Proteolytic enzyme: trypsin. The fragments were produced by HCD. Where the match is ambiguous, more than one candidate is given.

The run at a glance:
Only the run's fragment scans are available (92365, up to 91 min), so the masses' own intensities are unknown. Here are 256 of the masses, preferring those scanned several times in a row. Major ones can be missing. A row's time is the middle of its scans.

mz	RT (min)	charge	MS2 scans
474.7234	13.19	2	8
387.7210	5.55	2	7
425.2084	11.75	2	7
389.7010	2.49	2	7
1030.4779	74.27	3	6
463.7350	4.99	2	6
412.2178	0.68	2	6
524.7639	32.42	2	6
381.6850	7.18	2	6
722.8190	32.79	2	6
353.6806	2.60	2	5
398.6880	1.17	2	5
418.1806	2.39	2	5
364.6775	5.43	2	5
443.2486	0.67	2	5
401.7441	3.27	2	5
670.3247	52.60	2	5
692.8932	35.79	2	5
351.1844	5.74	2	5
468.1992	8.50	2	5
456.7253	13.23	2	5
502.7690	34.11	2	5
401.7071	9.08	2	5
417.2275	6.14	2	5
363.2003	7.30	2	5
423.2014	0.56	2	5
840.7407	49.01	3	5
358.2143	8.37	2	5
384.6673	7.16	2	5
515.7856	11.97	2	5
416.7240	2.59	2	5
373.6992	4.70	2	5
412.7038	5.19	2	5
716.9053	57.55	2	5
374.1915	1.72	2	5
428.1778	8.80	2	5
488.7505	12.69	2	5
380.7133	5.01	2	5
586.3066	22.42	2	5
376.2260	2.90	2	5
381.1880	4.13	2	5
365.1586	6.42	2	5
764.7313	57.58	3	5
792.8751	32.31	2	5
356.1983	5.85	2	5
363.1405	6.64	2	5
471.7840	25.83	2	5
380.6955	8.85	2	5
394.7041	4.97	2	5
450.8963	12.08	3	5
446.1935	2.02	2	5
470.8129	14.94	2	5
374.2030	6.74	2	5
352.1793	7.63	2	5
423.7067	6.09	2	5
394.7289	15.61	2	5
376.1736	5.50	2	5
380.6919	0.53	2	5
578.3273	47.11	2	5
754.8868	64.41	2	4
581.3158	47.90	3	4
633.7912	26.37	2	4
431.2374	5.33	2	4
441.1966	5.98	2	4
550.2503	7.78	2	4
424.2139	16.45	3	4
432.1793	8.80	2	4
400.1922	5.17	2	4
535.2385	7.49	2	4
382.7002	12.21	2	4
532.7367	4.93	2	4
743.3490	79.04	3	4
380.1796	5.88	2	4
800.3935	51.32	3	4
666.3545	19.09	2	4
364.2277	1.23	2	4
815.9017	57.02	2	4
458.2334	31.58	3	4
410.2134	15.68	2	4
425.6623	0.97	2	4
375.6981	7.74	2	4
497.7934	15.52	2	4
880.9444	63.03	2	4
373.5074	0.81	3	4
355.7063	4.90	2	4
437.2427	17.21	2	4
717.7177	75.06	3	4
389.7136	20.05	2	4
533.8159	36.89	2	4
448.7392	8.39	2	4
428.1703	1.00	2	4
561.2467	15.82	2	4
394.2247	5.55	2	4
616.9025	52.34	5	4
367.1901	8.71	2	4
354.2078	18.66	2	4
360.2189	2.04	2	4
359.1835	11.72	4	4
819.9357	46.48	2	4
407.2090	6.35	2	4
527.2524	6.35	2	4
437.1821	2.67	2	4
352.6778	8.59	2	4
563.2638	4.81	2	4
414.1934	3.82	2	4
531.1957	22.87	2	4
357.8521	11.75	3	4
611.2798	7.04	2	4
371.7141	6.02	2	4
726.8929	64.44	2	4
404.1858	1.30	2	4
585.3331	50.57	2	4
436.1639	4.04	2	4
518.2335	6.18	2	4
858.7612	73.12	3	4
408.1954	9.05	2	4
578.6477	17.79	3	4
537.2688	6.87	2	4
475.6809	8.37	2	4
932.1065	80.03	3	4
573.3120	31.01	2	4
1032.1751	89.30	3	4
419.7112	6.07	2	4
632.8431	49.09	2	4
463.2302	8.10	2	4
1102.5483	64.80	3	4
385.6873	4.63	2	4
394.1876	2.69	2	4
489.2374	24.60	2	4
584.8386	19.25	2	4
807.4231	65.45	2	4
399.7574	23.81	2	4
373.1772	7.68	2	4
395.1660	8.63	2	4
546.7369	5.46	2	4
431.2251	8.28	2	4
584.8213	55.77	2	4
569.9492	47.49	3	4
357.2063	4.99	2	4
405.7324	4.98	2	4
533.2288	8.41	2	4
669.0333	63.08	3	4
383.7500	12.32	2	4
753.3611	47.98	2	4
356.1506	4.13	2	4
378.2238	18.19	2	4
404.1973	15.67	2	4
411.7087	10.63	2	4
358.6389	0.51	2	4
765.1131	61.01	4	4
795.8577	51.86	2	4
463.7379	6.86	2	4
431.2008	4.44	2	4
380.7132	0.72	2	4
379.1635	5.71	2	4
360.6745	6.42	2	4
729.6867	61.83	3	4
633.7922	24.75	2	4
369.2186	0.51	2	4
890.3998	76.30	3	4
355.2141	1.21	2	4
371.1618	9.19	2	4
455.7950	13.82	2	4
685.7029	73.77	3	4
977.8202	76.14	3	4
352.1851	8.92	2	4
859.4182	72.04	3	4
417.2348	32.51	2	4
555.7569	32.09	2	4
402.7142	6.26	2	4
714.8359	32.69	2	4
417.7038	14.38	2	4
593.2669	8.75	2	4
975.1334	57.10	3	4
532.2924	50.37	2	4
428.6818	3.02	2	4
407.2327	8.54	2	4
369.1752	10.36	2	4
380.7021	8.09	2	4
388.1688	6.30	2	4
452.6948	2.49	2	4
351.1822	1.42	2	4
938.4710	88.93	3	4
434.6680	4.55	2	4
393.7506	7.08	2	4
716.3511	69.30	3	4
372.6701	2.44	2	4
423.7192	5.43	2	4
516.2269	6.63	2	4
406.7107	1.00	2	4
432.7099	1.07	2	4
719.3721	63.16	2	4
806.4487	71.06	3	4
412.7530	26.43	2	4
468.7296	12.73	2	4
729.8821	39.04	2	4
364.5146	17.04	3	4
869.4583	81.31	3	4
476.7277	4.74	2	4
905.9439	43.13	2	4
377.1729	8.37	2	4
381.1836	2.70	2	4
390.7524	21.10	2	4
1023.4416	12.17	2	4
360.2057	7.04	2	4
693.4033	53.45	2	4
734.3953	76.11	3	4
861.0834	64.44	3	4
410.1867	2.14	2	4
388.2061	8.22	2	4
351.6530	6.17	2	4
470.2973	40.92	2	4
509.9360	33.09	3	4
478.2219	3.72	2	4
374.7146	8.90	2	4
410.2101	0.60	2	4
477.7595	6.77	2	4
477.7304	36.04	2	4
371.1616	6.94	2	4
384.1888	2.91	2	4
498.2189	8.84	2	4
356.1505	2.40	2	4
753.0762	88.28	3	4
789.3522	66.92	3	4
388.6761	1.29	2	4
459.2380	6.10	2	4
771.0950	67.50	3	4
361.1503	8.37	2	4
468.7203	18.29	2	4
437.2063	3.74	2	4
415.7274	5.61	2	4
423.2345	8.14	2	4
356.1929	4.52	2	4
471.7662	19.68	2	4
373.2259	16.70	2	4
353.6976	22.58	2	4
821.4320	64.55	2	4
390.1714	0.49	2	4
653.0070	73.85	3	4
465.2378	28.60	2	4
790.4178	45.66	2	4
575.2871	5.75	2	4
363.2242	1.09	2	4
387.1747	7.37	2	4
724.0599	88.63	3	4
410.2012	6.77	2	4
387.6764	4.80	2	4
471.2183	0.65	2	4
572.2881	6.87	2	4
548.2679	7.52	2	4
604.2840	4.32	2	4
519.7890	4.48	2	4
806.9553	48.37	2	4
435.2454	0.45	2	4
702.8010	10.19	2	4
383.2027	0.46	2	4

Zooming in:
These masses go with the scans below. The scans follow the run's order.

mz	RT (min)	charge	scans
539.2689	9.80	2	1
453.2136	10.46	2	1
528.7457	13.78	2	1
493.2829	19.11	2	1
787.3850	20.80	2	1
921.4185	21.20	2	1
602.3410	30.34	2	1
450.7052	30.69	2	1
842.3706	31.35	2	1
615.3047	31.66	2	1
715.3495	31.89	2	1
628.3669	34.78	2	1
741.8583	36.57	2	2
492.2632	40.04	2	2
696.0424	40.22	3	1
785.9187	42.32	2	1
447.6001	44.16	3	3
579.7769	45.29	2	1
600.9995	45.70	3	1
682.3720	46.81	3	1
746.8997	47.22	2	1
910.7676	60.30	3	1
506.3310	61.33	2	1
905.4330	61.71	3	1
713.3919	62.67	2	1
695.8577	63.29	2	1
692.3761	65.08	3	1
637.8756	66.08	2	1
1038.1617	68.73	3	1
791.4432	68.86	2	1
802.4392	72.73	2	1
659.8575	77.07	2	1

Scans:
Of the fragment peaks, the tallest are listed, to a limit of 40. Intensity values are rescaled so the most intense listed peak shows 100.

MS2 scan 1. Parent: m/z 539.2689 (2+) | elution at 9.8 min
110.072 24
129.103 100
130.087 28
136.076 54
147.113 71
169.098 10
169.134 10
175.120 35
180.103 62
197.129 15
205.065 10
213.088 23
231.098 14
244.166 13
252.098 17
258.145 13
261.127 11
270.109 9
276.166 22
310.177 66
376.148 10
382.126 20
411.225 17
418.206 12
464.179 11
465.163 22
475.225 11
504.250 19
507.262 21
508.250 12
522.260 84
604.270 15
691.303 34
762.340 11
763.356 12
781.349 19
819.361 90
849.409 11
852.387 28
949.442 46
Hits:
  KPAFEENSR (90%)
Matched peaks:
| m/z | ion |
|---|---|
| 175.120 | y1 |
| 475.225 | y8^2+ |
| 781.349 | y6 |
| 852.387 | y7 |
| 949.442 | y8 |

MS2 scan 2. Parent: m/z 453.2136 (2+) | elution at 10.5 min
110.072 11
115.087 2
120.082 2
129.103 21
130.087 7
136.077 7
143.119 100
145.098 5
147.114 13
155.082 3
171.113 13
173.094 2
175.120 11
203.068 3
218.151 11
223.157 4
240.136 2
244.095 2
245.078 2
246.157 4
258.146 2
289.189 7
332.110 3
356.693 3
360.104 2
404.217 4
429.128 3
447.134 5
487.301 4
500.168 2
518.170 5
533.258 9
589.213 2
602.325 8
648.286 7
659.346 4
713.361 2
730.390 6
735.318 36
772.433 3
Hits:
  GISDEDAAK (99%)
Matched peaks:
| m/z | ion |
|---|---|
| 129.103 | y1-18 |
| 130.087 | y1-17 |
| 143.119 | a2 |
| 147.114 | y1 |
| 171.113 | b2 |
| 203.068 | int. SD |
| 218.151 | y2 |
| 240.136 | b3-18 |
| 245.078 | int. DE |
| 258.146 | b3 |
| 289.189 | y3 |
| 332.110 | int. SDE |
| 360.104 | int. DED |
| 404.217 | y4 |
| 447.134 | int. SDED |
| 533.258 | y5 |
| 648.286 | y6 |
| 735.318 | y7 |

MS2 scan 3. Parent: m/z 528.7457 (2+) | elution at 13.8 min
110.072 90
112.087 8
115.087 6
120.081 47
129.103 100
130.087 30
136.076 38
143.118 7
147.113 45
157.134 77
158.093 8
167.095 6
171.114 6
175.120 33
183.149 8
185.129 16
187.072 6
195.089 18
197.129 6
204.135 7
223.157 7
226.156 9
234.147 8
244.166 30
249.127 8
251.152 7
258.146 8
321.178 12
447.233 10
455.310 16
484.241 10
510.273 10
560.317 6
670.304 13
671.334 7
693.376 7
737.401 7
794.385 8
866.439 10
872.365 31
Hits:
  AISDGEYSSK (99%)
Matched peaks:
| m/z | ion |
|---|---|
| 129.103 | y1-18 |
| 130.087 | y1-17 |
| 136.076 | imm. Y |
| 147.113 | y1 |
| 157.134 | a2 |
| 185.129 | b2 |
| 234.147 | y2 |
| 244.166 | a3 |
| 321.178 | y3 |
| 484.241 | y4 |
| 670.304 | y6 |
| 872.365 | y8 |

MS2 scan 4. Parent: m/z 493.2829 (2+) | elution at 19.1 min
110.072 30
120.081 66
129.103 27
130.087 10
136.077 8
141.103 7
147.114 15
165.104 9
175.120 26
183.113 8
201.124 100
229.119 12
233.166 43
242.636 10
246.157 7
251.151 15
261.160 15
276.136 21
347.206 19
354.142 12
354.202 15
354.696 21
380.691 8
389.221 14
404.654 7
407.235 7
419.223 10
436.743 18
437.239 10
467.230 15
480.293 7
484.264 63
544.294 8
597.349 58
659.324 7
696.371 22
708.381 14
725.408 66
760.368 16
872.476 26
Hits:
  IFQIHTAR (99%)
Matched peaks:
| m/z | ion |
|---|---|
| 110.072 | imm. H |
| 120.081 | imm. F |
| 175.120 | y1 |
| 233.166 | a2 |
| 242.636 | y4^2+ |
| 246.157 | y2 |
| 251.151 | int. IH |
| 261.160 | b2 |
| 276.136 | int. FQ |
| 347.206 | y3 |
| 354.202 | y6-18^2+ |
| 354.696 | y6-17^2+ |
| 389.221 | b3 |
| 436.743 | y7^2+ |
| 484.264 | y4 |
| 597.349 | y5 |
| 708.381 | y6-17 |
| 725.408 | y6 |
| 872.476 | y7 |

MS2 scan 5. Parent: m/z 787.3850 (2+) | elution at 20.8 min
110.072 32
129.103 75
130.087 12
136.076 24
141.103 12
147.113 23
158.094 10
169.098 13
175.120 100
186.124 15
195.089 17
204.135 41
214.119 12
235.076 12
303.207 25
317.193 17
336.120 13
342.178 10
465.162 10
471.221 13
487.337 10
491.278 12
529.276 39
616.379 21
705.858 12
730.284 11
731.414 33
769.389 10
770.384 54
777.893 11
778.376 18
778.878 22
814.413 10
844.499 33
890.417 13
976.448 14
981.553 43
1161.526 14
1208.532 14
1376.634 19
Hits:
  YGDEQHLDEALKR (99%)
Matched peaks:
| m/z | ion |
|---|---|
| 110.072 | imm. H |
| 136.076 | imm. Y |
| 158.094 | y1-17 |
| 175.120 | y1 |
| 336.120 | b3 |
| 465.162 | b4 |
| 487.337 | y4 |
| 491.278 | y8^2+ |
| 616.379 | y5 |
| 705.858 | y12^2+ |
| 730.284 | b6 |
| 731.414 | y6 |
| 778.376 | p-18^2+ |
| 778.878 | p-17^2+ |
| 844.499 | y7 |
| 981.553 | y8 |

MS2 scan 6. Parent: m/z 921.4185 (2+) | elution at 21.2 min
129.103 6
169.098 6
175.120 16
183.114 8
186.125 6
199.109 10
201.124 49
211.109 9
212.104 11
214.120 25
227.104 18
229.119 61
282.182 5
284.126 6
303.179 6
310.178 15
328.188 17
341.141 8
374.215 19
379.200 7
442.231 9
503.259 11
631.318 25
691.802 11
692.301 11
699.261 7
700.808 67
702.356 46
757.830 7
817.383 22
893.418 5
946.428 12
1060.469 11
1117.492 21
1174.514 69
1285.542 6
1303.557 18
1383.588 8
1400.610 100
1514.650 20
Hits:
  EVVNPEGGNEDAGAEAQR (99%)
Matched peaks:
| m/z | ion |
|---|---|
| 175.120 | y1 |
| 186.125 | int. VN-28 |
| 199.109 | int. PE-28 |
| 201.124 | a2 |
| 211.109 | b2-18 |
| 212.104 | int. NP |
| 214.120 | int. VN |
| 227.104 | int. PE |
| 229.119 | b2 |
| 284.126 | int. PEG |
| 303.179 | y2 |
| 310.178 | b3-18 |
| 328.188 | b3 |
| 374.215 | y3 |
| 442.231 | b4 |
| 503.259 | y4 |
| 631.318 | y6 |
| 691.802 | y14-18^2+ |
| 692.301 | y14-17^2+ |
| 700.808 | y14^2+ |
| 702.356 | y7 |
| 757.830 | y15^2+ |
| 817.383 | y8 |
| 946.428 | y9 |
| 1060.469 | y10 |
| 1117.492 | y11 |
| 1174.514 | y12 |
| 1285.542 | y13-18 |
| 1303.557 | y13 |
| 1383.588 | y14-17 |
| 1400.610 | y14 |
| 1514.650 | y15 |

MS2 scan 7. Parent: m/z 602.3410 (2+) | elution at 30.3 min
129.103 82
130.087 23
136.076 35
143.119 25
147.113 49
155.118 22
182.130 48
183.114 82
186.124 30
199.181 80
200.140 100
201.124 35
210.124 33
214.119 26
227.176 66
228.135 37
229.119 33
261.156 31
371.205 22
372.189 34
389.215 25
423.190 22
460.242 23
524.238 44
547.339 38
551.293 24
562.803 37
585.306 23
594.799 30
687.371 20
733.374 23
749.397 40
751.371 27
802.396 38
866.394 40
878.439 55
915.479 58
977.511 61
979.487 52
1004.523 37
Hits:
  LLVESDFRPK (99%)
Matched peaks:
| m/z | ion |
|---|---|
| 129.103 | y1-18 |
| 130.087 | y1-17 |
| 147.113 | y1 |
| 199.181 | a2 |
| 227.176 | b2 |
| 547.339 | y4 |
| 749.397 | y6 |
| 878.439 | y7 |
| 977.511 | y8 |

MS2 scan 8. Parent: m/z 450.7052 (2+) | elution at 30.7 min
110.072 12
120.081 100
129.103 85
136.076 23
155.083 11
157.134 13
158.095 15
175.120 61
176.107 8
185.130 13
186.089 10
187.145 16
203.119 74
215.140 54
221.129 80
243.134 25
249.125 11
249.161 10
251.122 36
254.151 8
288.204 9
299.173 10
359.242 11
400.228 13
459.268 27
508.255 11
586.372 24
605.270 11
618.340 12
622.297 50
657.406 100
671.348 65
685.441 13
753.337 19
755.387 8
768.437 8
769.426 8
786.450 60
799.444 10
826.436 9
Hits:
  FMNAFDR (80%)
  other (20%)
Matched peaks:
| m/z | ion |
|---|---|
| 120.081 | imm. F |
| 158.095 | y1-17 |
| 175.120 | y1 |
| 251.122 | a2 |
| 508.255 | y4 |
| 605.270 | y5-17 |
| 622.297 | y5 |
| 753.337 | y6 |

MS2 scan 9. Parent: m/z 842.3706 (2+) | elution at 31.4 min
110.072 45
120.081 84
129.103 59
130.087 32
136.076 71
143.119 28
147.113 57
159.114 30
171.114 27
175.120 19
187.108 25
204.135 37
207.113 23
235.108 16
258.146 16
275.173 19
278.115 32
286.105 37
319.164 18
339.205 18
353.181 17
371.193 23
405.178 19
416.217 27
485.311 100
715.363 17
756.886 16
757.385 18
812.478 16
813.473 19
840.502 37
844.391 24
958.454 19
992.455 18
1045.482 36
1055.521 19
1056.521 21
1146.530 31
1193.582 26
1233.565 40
Hits:
  ESSFSTSNEDDPLQK (99%)
Matched peaks:
| m/z | ion |
|---|---|
| 120.081 | imm. F |
| 129.103 | y1-18 |
| 130.087 | y1-17 |
| 147.113 | y1 |
| 207.113 | int. SF-28 |
| 235.108 | int. SF |
| 258.146 | y2-17 |
| 275.173 | y2 |
| 286.105 | b3-18 |
| 339.205 | int. PLQ |
| 485.311 | y4 |
| 715.363 | y6 |
| 958.454 | y8 |
| 1045.482 | y9 |
| 1146.530 | y10 |
| 1233.565 | y11 |

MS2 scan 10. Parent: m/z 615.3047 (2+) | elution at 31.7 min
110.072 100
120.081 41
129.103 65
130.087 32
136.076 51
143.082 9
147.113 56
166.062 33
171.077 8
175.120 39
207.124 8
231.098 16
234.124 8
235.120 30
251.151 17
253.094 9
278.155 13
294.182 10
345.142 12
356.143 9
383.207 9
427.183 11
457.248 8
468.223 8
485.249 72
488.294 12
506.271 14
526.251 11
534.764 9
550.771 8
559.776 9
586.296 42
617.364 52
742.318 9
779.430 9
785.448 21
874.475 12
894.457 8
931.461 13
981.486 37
Hits:
  SMHDALSPLMK (99%)
Matched peaks:
| m/z | ion |
|---|---|
| 110.072 | imm. H |
| 129.103 | y1-18 |
| 130.087 | y1-17 |
| 147.113 | y1 |
| 278.155 | y2 |
| 356.143 | b3 |
| 488.294 | y4 |
| 506.271 | y9^2+ |
| 742.318 | b7 |
| 874.475 | y8 |

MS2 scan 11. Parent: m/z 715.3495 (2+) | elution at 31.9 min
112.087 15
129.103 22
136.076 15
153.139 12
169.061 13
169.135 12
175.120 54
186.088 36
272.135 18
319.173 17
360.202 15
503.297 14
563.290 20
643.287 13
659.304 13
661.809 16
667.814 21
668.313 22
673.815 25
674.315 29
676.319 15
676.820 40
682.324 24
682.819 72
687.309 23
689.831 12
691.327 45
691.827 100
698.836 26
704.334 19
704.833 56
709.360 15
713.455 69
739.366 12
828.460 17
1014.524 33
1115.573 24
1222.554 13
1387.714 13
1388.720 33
Hits:
  ANETGEDPIALSGR (99%)
Matched peaks:
| m/z | ion |
|---|---|
| 112.087 | imm. R-17 |
| 169.061 | b2-17 |
| 175.120 | y1 |
| 186.088 | b2 |
| 319.173 | y3 |
| 503.297 | y5 |
| 828.460 | y8 |
| 1014.524 | y10 |
| 1115.573 | y11 |

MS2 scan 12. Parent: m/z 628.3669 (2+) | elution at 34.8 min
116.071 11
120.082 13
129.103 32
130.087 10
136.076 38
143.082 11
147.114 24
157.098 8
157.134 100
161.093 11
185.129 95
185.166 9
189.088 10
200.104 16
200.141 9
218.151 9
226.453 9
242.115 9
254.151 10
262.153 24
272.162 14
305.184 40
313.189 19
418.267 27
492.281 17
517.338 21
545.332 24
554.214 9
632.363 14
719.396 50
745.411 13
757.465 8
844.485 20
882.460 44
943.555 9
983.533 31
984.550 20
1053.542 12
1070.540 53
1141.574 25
Hits:
  LAQVVAEPSLTK (99%)
Matched peaks:
| m/z | ion |
|---|---|
| 129.103 | y1-18 |
| 130.087 | y1-17 |
| 147.114 | y1 |
| 157.134 | a2 |
| 185.129 | b2 |
| 313.189 | b3 |
| 545.332 | y5 |
| 745.411 | y7 |
| 844.485 | y8 |
| 943.555 | y9 |

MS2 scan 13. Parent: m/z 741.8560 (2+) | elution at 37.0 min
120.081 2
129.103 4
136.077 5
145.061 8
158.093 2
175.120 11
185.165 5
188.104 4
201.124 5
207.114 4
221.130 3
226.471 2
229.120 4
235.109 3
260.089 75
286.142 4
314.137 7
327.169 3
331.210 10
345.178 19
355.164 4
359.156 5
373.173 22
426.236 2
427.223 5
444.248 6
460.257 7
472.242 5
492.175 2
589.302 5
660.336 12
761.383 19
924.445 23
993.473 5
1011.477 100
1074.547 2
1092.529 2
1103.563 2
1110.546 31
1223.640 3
Hits:
  SGDLVSYTAEEGVR (99%)
Matched peaks:
| m/z | ion |
|---|---|
| 136.077 | imm. Y |
| 145.061 | b2 |
| 158.093 | y1-17 |
| 175.120 | y1 |
| 201.124 | int. DL-28 |
| 229.120 | int. DL |
| 260.089 | b3 |
| 286.142 | int. GDL |
| 331.210 | y3 |
| 345.178 | a4 |
| 355.164 | b4-18 |
| 373.173 | b4 |
| 444.248 | a5 |
| 460.257 | y4 |
| 472.242 | b5 |
| 589.302 | y5 |
| 660.336 | y6 |
| 761.383 | y7 |
| 924.445 | y8 |
| 993.473 | y9-18 |
| 1011.477 | y9 |
| 1092.529 | y10-18 |
| 1110.546 | y10 |
| 1223.640 | y11 |

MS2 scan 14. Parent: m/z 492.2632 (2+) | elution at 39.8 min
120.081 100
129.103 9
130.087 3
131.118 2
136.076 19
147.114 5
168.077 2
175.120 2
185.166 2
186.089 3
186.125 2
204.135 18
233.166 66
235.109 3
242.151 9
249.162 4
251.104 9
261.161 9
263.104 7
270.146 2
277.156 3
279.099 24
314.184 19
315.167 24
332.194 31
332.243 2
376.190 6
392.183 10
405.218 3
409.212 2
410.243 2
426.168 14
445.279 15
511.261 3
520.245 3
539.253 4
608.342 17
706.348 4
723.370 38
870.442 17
Hits:
  LFDYIQGK (99%)
Matched peaks:
| m/z | ion |
|---|---|
| 120.081 | imm. F |
| 129.103 | y1-18 |
| 130.087 | y1-17 |
| 136.076 | imm. Y |
| 147.114 | y1 |
| 186.089 | int. QG |
| 186.125 | y2-18 |
| 204.135 | y2 |
| 233.166 | a2 |
| 235.109 | int. FD-28 |
| 242.151 | int. IQ |
| 249.162 | int. YI-28 |
| 251.104 | int. DY-28 |
| 261.161 | b2 |
| 263.104 | int. FD |
| 277.156 | int. YI |
| 279.099 | int. DY |
| 314.184 | y3-18 |
| 315.167 | y3-17 |
| 332.194 | y3 |
| 376.190 | b3 |
| 392.183 | int. DYI |
| 405.218 | int. YIQ |
| 426.168 | int. FDY |
| 445.279 | y4 |
| 511.261 | a4 |
| 520.245 | int. DYIQ |
| 539.253 | b4 |
| 608.342 | y5 |
| 706.348 | y6-17 |
| 723.370 | y6 |
| 870.442 | y7 |

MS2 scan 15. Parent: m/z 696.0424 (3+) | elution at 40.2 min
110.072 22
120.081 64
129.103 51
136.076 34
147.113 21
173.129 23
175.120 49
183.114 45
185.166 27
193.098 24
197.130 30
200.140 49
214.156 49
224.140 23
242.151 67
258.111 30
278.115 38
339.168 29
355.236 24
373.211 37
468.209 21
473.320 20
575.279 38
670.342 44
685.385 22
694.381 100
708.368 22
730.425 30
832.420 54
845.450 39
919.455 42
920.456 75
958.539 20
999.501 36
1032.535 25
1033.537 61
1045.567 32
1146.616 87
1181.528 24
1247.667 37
Hits:
  QVQEIQLTTSLDQEGIKR (90%)
Matched peaks:
| m/z | ion |
|---|---|
| 175.120 | y1 |
| 200.140 | a2 |
| 339.168 | b3-17 |
| 355.236 | int. IQL |
| 468.209 | b4-17 |
| 473.320 | y4 |
| 708.368 | b6-18 |
| 730.425 | y6 |
| 845.450 | y7 |
| 958.539 | y8 |
| 1045.567 | y9 |
| 1146.616 | y10 |
| 1247.667 | y11 |
Another precursor seems to contribute: GYGLSELPAEPEK, 2+, precursor 695.35. Ions: y1 147.113, b3 278.115, y3 373.211, y6 670.342, y9 999.501

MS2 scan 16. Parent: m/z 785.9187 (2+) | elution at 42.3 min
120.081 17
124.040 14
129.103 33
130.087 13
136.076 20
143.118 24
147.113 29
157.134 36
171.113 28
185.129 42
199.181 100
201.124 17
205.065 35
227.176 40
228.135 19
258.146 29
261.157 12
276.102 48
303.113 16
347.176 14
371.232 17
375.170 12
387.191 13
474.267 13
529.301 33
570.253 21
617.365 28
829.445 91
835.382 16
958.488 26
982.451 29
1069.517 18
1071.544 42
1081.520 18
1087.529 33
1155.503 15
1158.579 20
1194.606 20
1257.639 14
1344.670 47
Hits:
  IISGLEEPDSGNVIK (99%)
Matched peaks:
| m/z | ion |
|---|---|
| 129.103 | y1-18 |
| 130.087 | y1-17 |
| 143.118 | int. GL-28 |
| 147.113 | y1 |
| 171.113 | int. GL |
| 199.181 | a2 |
| 201.124 | int. IS |
| 227.176 | b2 |
| 258.146 | int. ISG |
| 371.232 | b4 |
| 387.191 | int. SGLE |
| 570.253 | int. PDSGNV |
| 617.365 | y6 |
| 829.445 | y8 |
| 958.488 | y9 |
| 1069.517 | y10-18 |
| 1087.529 | y10 |
| 1257.639 | y12 |
| 1344.670 | y13 |
Another precursor seems to contribute: GM(ox)AVLVFSTDEAANK, 2+, precursor 784.89. Ions: b2 205.065, y2 261.157, b3 276.102, b4 375.170, y8 835.382, y9 982.451, y10 1081.520, y11 1194.606

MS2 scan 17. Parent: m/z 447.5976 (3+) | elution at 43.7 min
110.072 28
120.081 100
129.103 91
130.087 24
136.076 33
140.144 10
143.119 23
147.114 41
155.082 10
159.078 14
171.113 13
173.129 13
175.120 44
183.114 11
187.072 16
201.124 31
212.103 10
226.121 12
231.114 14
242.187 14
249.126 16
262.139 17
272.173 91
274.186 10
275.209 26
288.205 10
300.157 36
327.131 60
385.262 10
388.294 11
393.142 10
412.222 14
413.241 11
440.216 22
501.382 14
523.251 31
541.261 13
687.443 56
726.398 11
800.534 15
Hits:
  PGGDITLGELLKK (99%)
Matched peaks:
| m/z | ion |
|---|---|
| 129.103 | y1-18 |
| 130.087 | y1-17 |
| 147.114 | y1 |
| 155.082 | b2 |
| 212.103 | b3 |
| 275.209 | y2 |
| 300.157 | int. LGE |
| 327.131 | b4 |
| 388.294 | y3 |
| 412.222 | a5 |
| 413.241 | int. LGEL |
| 440.216 | b5 |
| 501.382 | y4 |
| 523.251 | b6-18 |
| 541.261 | b6 |
| 687.443 | y6 |
| 800.534 | y7 |

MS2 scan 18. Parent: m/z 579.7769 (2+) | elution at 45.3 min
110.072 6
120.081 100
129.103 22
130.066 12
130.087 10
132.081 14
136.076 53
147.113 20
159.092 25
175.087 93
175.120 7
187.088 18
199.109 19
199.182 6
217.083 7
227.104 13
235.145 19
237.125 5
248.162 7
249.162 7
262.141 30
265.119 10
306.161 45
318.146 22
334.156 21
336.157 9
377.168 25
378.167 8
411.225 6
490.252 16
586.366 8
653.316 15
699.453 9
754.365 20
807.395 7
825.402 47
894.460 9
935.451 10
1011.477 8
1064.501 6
Hits:
  FWATYIDDK (99%)
Matched peaks:
| m/z | ion |
|---|---|
| 120.081 | imm. F |
| 129.103 | y1-18 |
| 130.087 | y1-17 |
| 136.076 | imm. Y |
| 147.113 | y1 |
| 159.092 | imm. W |
| 237.125 | int. TY-28 |
| 262.141 | y2 |
| 265.119 | int. TY |
| 306.161 | a2 |
| 318.146 | int. ATY-18 |
| 334.156 | b2 |
| 336.157 | int. ATY |
| 377.168 | y3 |
| 490.252 | y4 |
| 653.316 | y5 |
| 754.365 | y6 |
| 807.395 | y7-18 |
| 825.402 | y7 |
| 1011.477 | y8 |

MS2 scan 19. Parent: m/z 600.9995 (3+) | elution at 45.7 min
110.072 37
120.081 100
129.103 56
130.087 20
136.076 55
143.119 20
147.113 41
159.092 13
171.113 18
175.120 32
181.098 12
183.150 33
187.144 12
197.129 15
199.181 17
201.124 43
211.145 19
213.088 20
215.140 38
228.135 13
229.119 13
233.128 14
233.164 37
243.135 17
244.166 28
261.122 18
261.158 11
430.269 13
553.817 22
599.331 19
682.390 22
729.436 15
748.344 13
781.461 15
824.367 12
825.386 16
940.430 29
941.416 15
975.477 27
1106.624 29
Hits:
  QGPTTPLPDLVTIHSPK (90%)
Matched peaks:
| m/z | ion |
|---|---|
| 110.072 | imm. H |
| 129.103 | y1-18 |
| 130.087 | y1-17 |
| 147.113 | y1 |
| 244.166 | y2 |
| 553.817 | y10^2+ |
| 682.390 | y6 |
| 781.461 | y7 |
| 1106.624 | y10 |

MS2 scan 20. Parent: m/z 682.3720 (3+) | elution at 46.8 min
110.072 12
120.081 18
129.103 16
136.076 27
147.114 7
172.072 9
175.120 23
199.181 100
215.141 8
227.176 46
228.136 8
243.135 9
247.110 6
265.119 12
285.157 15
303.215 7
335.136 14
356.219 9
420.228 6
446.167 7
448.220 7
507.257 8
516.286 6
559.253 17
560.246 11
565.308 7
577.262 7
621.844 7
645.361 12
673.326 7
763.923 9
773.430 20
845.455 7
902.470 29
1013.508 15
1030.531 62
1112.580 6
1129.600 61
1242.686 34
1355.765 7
Hits:
  LLEYGNLLVQEQENVKR (99%)
Matched peaks:
| m/z | ion |
|---|---|
| 136.076 | imm. Y |
| 172.072 | int. GN |
| 175.120 | y1 |
| 199.181 | a2 |
| 215.141 | int. LE-28 |
| 227.176 | b2 |
| 228.136 | int. NL |
| 243.135 | int. LE |
| 285.157 | int. GNL |
| 303.215 | y2 |
| 335.136 | int. YGN |
| 356.219 | b3 |
| 448.220 | int. YGNL |
| 507.257 | y8-17^2+ |
| 565.308 | y9^2+ |
| 621.844 | y10^2+ |
| 673.326 | b6-17 |
| 763.923 | y13^2+ |
| 773.430 | y6 |
| 845.455 | y14^2+ |
| 902.470 | y7 |
| 1013.508 | y8-17 |
| 1030.531 | y8 |
| 1112.580 | y9-17 |
| 1129.600 | y9 |
| 1242.686 | y10 |
| 1355.765 | y11 |

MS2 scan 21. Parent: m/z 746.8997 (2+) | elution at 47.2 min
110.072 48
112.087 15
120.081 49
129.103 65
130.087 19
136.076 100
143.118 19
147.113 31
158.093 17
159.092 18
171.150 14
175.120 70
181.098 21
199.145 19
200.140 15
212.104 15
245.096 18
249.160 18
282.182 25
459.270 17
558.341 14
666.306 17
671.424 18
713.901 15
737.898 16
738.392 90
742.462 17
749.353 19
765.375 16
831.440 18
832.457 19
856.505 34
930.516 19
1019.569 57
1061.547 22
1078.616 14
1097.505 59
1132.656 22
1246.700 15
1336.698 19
Hits:
  REEVFAVVMIGSR (99%)
Matched peaks:
| m/z | ion |
|---|---|
| 112.087 | imm. R-17 |
| 120.081 | imm. F |
| 158.093 | y1-17 |
| 175.120 | y1 |
| 737.898 | p-18^2+ |
| 738.392 | p-17^2+ |
| 831.440 | b7 |
| 930.516 | b8 |
| 1061.547 | b9 |
| 1078.616 | y10 |
| 1336.698 | y12 |
Another precursor seems to contribute: M(ox)PNIYNALVVQGR, 2+, precursor 745.89. Ions: b2 245.096, y4 459.270, y5 558.341, y6 671.424, y7 742.462, y8 856.505, y9 1019.569, y10 1132.656, y11 1246.700

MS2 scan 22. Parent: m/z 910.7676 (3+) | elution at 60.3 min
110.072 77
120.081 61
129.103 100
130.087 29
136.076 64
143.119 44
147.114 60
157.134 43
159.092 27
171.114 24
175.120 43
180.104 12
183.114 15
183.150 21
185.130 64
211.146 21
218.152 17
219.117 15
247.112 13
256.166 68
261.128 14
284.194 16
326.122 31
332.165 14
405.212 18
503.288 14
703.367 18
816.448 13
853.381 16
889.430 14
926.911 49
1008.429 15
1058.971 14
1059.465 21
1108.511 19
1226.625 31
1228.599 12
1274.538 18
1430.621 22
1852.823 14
Hits: no confident match

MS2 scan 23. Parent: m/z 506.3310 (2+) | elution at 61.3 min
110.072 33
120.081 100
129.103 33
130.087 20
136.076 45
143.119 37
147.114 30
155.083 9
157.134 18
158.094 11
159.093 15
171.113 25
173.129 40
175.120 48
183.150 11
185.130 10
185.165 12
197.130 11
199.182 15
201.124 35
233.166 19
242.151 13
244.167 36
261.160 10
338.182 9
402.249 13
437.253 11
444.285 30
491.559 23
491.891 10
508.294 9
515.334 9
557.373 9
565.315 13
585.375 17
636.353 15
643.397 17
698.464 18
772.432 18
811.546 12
Hits:
  SLLLLSPLR (45%)
  VTLLTVPLR (30%)
  other (25%)
Matched peaks (first sequence):
| m/z | ion |
|---|---|
| 158.094 | y1-17 |
| 173.129 | a2 |
| 175.120 | y1 |
| 201.124 | b2 |
| 585.375 | y5 |
| 698.464 | y6 |
| 811.546 | y7 |

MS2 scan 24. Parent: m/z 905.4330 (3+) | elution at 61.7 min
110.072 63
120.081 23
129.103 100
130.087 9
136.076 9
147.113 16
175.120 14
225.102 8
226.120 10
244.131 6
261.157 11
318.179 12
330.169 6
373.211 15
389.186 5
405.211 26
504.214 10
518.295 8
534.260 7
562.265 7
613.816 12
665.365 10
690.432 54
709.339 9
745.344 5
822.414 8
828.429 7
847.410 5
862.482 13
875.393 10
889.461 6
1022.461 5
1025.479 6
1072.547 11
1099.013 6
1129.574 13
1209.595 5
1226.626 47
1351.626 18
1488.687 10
Hits: no reliable match

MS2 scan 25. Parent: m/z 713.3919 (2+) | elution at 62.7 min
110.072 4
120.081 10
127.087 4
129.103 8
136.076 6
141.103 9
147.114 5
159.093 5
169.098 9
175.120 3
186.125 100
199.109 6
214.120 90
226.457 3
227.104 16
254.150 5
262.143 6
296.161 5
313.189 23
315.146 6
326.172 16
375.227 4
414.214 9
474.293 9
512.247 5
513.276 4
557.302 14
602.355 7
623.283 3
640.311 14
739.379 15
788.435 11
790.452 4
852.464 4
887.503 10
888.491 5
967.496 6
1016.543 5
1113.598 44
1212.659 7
Hits:
  NVVPEVWQVLDK (99%)
Matched peaks:
| m/z | ion |
|---|---|
| 129.103 | y1-18 |
| 147.114 | y1 |
| 159.093 | imm. W |
| 186.125 | a2 |
| 199.109 | int. PE-28 |
| 214.120 | b2 |
| 227.104 | int. PE |
| 262.143 | y2 |
| 296.161 | b3-17 |
| 313.189 | b3 |
| 315.146 | int. WQ |
| 326.172 | int. VPE |
| 375.227 | y3 |
| 414.214 | int. VWQ |
| 474.293 | y4 |
| 557.302 | y9^2+ |
| 602.355 | y5 |
| 640.311 | int. PEVWQ |
| 739.379 | int. PEVWQV |
| 788.435 | y6 |
| 887.503 | y7 |
| 1016.543 | y8 |
| 1113.598 | y9 |
| 1212.659 | y10 |

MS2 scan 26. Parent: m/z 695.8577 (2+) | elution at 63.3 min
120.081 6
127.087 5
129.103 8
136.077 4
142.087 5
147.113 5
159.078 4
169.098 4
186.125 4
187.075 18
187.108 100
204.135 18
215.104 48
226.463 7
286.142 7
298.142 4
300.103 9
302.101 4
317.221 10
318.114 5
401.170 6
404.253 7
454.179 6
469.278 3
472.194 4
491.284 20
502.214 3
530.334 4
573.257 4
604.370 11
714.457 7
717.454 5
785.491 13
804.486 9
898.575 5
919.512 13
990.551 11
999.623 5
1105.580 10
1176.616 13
Hits:
  DVADADSLISSLGK (99%)
Matched peaks:
| m/z | ion |
|---|---|
| 129.103 | y1-18 |
| 147.113 | y1 |
| 186.125 | y2-18 |
| 187.108 | a2 |
| 204.135 | y2 |
| 215.104 | b2 |
| 286.142 | b3 |
| 302.101 | int. DAD |
| 317.221 | y3 |
| 401.170 | b4 |
| 404.253 | y4 |
| 491.284 | y5 |
| 604.370 | y6 |
| 717.454 | y7 |
| 804.486 | y8 |
| 919.512 | y9 |
| 990.551 | y10 |
| 1105.580 | y11 |
| 1176.616 | y12 |
Another precursor seems to contribute: EGMATLAALNVLGK, 2+, precursor 694.38. Ions: b3 318.114, y5 530.334, y7 714.457, y8 785.491, y9 898.575, y10 999.623

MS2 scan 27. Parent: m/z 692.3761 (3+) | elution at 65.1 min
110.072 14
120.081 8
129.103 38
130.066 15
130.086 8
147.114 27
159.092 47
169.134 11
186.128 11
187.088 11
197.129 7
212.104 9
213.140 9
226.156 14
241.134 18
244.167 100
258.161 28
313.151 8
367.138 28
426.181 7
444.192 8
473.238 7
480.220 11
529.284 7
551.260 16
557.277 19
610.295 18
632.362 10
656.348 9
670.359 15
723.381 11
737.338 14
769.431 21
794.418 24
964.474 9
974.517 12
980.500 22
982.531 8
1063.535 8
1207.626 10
Hits:
  VPGGTMLLVNLWAIHNDPK (99%)
Matched peaks:
| m/z | ion |
|---|---|
| 110.072 | imm. H |
| 129.103 | y1-18 |
| 130.086 | y1-17 |
| 147.114 | y1 |
| 159.092 | imm. W |
| 169.134 | a2 |
| 197.129 | b2 |
| 212.104 | int. PGG |
| 226.156 | a3 |
| 244.167 | y2 |
| 313.151 | int. PGGT |
| 367.138 | int. HND |
| 444.192 | int. PGGTM |
| 473.238 | y4 |
| 480.220 | int. IHND |
| 557.277 | int. PGGTML |
| 610.295 | y5 |
| 656.348 | b7 |
| 723.381 | y6 |
| 769.431 | b8 |
| 794.418 | y7 |
| 980.500 | y8 |
| 1207.626 | y10 |

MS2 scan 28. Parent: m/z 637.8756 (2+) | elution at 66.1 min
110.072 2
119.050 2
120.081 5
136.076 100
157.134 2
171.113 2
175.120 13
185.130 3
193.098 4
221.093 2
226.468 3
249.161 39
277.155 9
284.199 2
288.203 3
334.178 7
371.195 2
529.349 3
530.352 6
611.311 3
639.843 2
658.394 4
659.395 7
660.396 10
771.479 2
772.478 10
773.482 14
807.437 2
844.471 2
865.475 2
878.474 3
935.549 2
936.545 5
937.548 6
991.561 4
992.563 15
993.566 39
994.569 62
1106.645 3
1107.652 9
Hits:
  LAVLAGDFLLSR (45%)
  other (55%)
Matched peaks:
| m/z | ion |
|---|---|
| 120.081 | imm. F |
| 157.134 | a2 |
| 175.120 | y1 |
| 185.130 | b2 |
| 284.199 | b3 |
| 807.437 | y7 |
| 878.474 | y8 |
| 991.561 | y9 |

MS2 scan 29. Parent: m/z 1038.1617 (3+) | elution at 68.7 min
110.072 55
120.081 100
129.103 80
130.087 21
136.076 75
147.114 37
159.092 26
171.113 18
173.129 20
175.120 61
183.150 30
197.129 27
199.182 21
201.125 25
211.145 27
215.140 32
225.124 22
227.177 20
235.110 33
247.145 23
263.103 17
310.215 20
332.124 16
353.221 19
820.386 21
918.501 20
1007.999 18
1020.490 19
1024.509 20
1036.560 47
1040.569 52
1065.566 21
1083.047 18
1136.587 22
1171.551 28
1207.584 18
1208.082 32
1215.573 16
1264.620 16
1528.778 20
Hits:
  DFSANDPTVPHEFQGGYLAFTLQDSAGVK via the M+1 peak (55%)
  other (45%)
Matched peaks:
| m/z | ion |
|---|---|
| 110.072 | imm. H |
| 120.081 | imm. F |
| 129.103 | y1-18 |
| 130.087 | y1-17 |
| 136.076 | imm. Y |
| 147.114 | y1 |
| 235.110 | a2 |
| 263.103 | b2 |
| 332.124 | b3-18 |
| 918.501 | y9 |
| 1065.566 | y10 |
| 1083.047 | y20^2+ |
| 1136.587 | y11 |

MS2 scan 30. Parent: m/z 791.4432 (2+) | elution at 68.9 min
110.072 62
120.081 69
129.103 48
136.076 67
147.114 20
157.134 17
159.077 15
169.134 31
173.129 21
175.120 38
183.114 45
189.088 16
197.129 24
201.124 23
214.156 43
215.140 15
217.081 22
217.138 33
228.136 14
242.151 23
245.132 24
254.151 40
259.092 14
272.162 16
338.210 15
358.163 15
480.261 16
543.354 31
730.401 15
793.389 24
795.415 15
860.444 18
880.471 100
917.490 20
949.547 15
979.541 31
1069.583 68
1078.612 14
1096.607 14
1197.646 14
Hits:
  QILMFSATFPVTVK (90%)
Matched peaks:
| m/z | ion |
|---|---|
| 120.081 | imm. F |
| 129.103 | y1-18 |
| 147.114 | y1 |
| 214.156 | a2 |
| 242.151 | b2 |
| 338.210 | b3-17 |
| 543.354 | y5 |
| 949.547 | y9 |
| 1078.612 | y10-18 |
| 1096.607 | y10 |
Another precursor seems to contribute: ISALSEAGVIYVMTHDSIGLGEDGPTHQPIEHLASFR, 5+, precursor 790.40. Ions: y1 175.120, b2 201.124, b3 272.162, y4 480.261, y6 730.401, y9 1069.583, y10 1197.646

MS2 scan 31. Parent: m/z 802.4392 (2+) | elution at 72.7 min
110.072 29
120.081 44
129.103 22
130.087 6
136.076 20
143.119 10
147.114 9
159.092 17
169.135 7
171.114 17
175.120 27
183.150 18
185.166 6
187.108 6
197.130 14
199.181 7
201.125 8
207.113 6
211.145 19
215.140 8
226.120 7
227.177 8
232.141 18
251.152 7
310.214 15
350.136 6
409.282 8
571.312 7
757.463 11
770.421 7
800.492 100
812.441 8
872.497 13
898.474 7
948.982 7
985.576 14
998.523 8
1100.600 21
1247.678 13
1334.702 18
Hits:
  LGVSFDLDEVQLIR (99%)
Matched peaks:
| m/z | ion |
|---|---|
| 120.081 | imm. F |
| 143.119 | a2 |
| 171.114 | b2 |
| 175.120 | y1 |
| 350.136 | int. SFD |
| 757.463 | y6 |
| 872.497 | y7 |
| 985.576 | y8 |
| 1100.600 | y9 |
| 1247.678 | y10 |
| 1334.702 | y11 |

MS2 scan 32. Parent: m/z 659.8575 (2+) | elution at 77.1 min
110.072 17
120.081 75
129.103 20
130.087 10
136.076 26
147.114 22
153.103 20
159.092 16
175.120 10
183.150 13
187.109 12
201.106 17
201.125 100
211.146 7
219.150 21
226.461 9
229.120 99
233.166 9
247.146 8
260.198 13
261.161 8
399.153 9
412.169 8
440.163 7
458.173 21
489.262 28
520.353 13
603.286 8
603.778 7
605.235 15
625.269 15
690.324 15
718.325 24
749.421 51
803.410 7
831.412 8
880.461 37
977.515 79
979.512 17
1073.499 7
Hits:
  DLIPMGGDFLLK (99%)
Matched peaks:
| m/z | ion |
|---|---|
| 120.081 | imm. F |
| 129.103 | y1-18 |
| 130.087 | y1-17 |
| 147.114 | y1 |
| 183.150 | int. IP-28 |
| 201.125 | a2 |
| 211.146 | int. IP |
| 229.120 | b2 |
| 233.166 | int. FL-28 |
| 260.198 | y2 |
| 261.161 | int. FL |
| 458.173 | int. PMGGD |
| 489.262 | y9^2+ |
| 520.353 | y4 |
| 749.421 | y7 |
| 880.461 | y8 |
| 977.515 | y9 |

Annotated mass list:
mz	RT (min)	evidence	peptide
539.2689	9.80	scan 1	KPAFEENSR
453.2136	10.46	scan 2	GISDEDAAK
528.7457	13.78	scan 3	AISDGEYSSK
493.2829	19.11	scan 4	IFQIHTAR
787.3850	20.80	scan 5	YGDEQHLDEALKR
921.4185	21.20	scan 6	EVVNPEGGNEDAGAEAQR
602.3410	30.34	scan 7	LLVESDFRPK
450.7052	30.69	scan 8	FMNAFDR (uncertain)
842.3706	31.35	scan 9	ESSFSTSNEDDPLQK
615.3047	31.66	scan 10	SMHDALSPLMK
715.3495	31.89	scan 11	ANETGEDPIALSGR
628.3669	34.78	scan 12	LAQVVAEPSLTK
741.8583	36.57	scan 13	SGDLVSYTAEEGVR
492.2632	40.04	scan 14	LFDYIQGK
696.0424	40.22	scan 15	QVQEIQLTTSLDQEGIKR
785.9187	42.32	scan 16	IISGLEEPDSGNVIK
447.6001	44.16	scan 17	PGGDITLGELLKK
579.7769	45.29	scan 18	FWATYIDDK
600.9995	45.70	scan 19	QGPTTPLPDLVTIHSPK
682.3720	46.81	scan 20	LLEYGNLLVQEQENVKR
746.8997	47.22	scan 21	REEVFAVVMIGSR
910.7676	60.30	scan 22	no label
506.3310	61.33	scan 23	SLLLLSPLR (only a guess)
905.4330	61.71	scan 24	no label
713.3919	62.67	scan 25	NVVPEVWQVLDK
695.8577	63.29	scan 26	DVADADSLISSLGK
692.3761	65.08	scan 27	VPGGTMLLVNLWAIHNDPK
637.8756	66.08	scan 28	LAVLAGDFLLSR (only a guess)
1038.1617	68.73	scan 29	DFSANDPTVPHEFQGGYLAFTLQDSAGVK via the M+1 peak (uncertain)
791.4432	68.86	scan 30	QILMFSATFPVTVK
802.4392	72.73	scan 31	LGVSFDLDEVQLIR
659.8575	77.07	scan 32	DLIPMGGDFLLK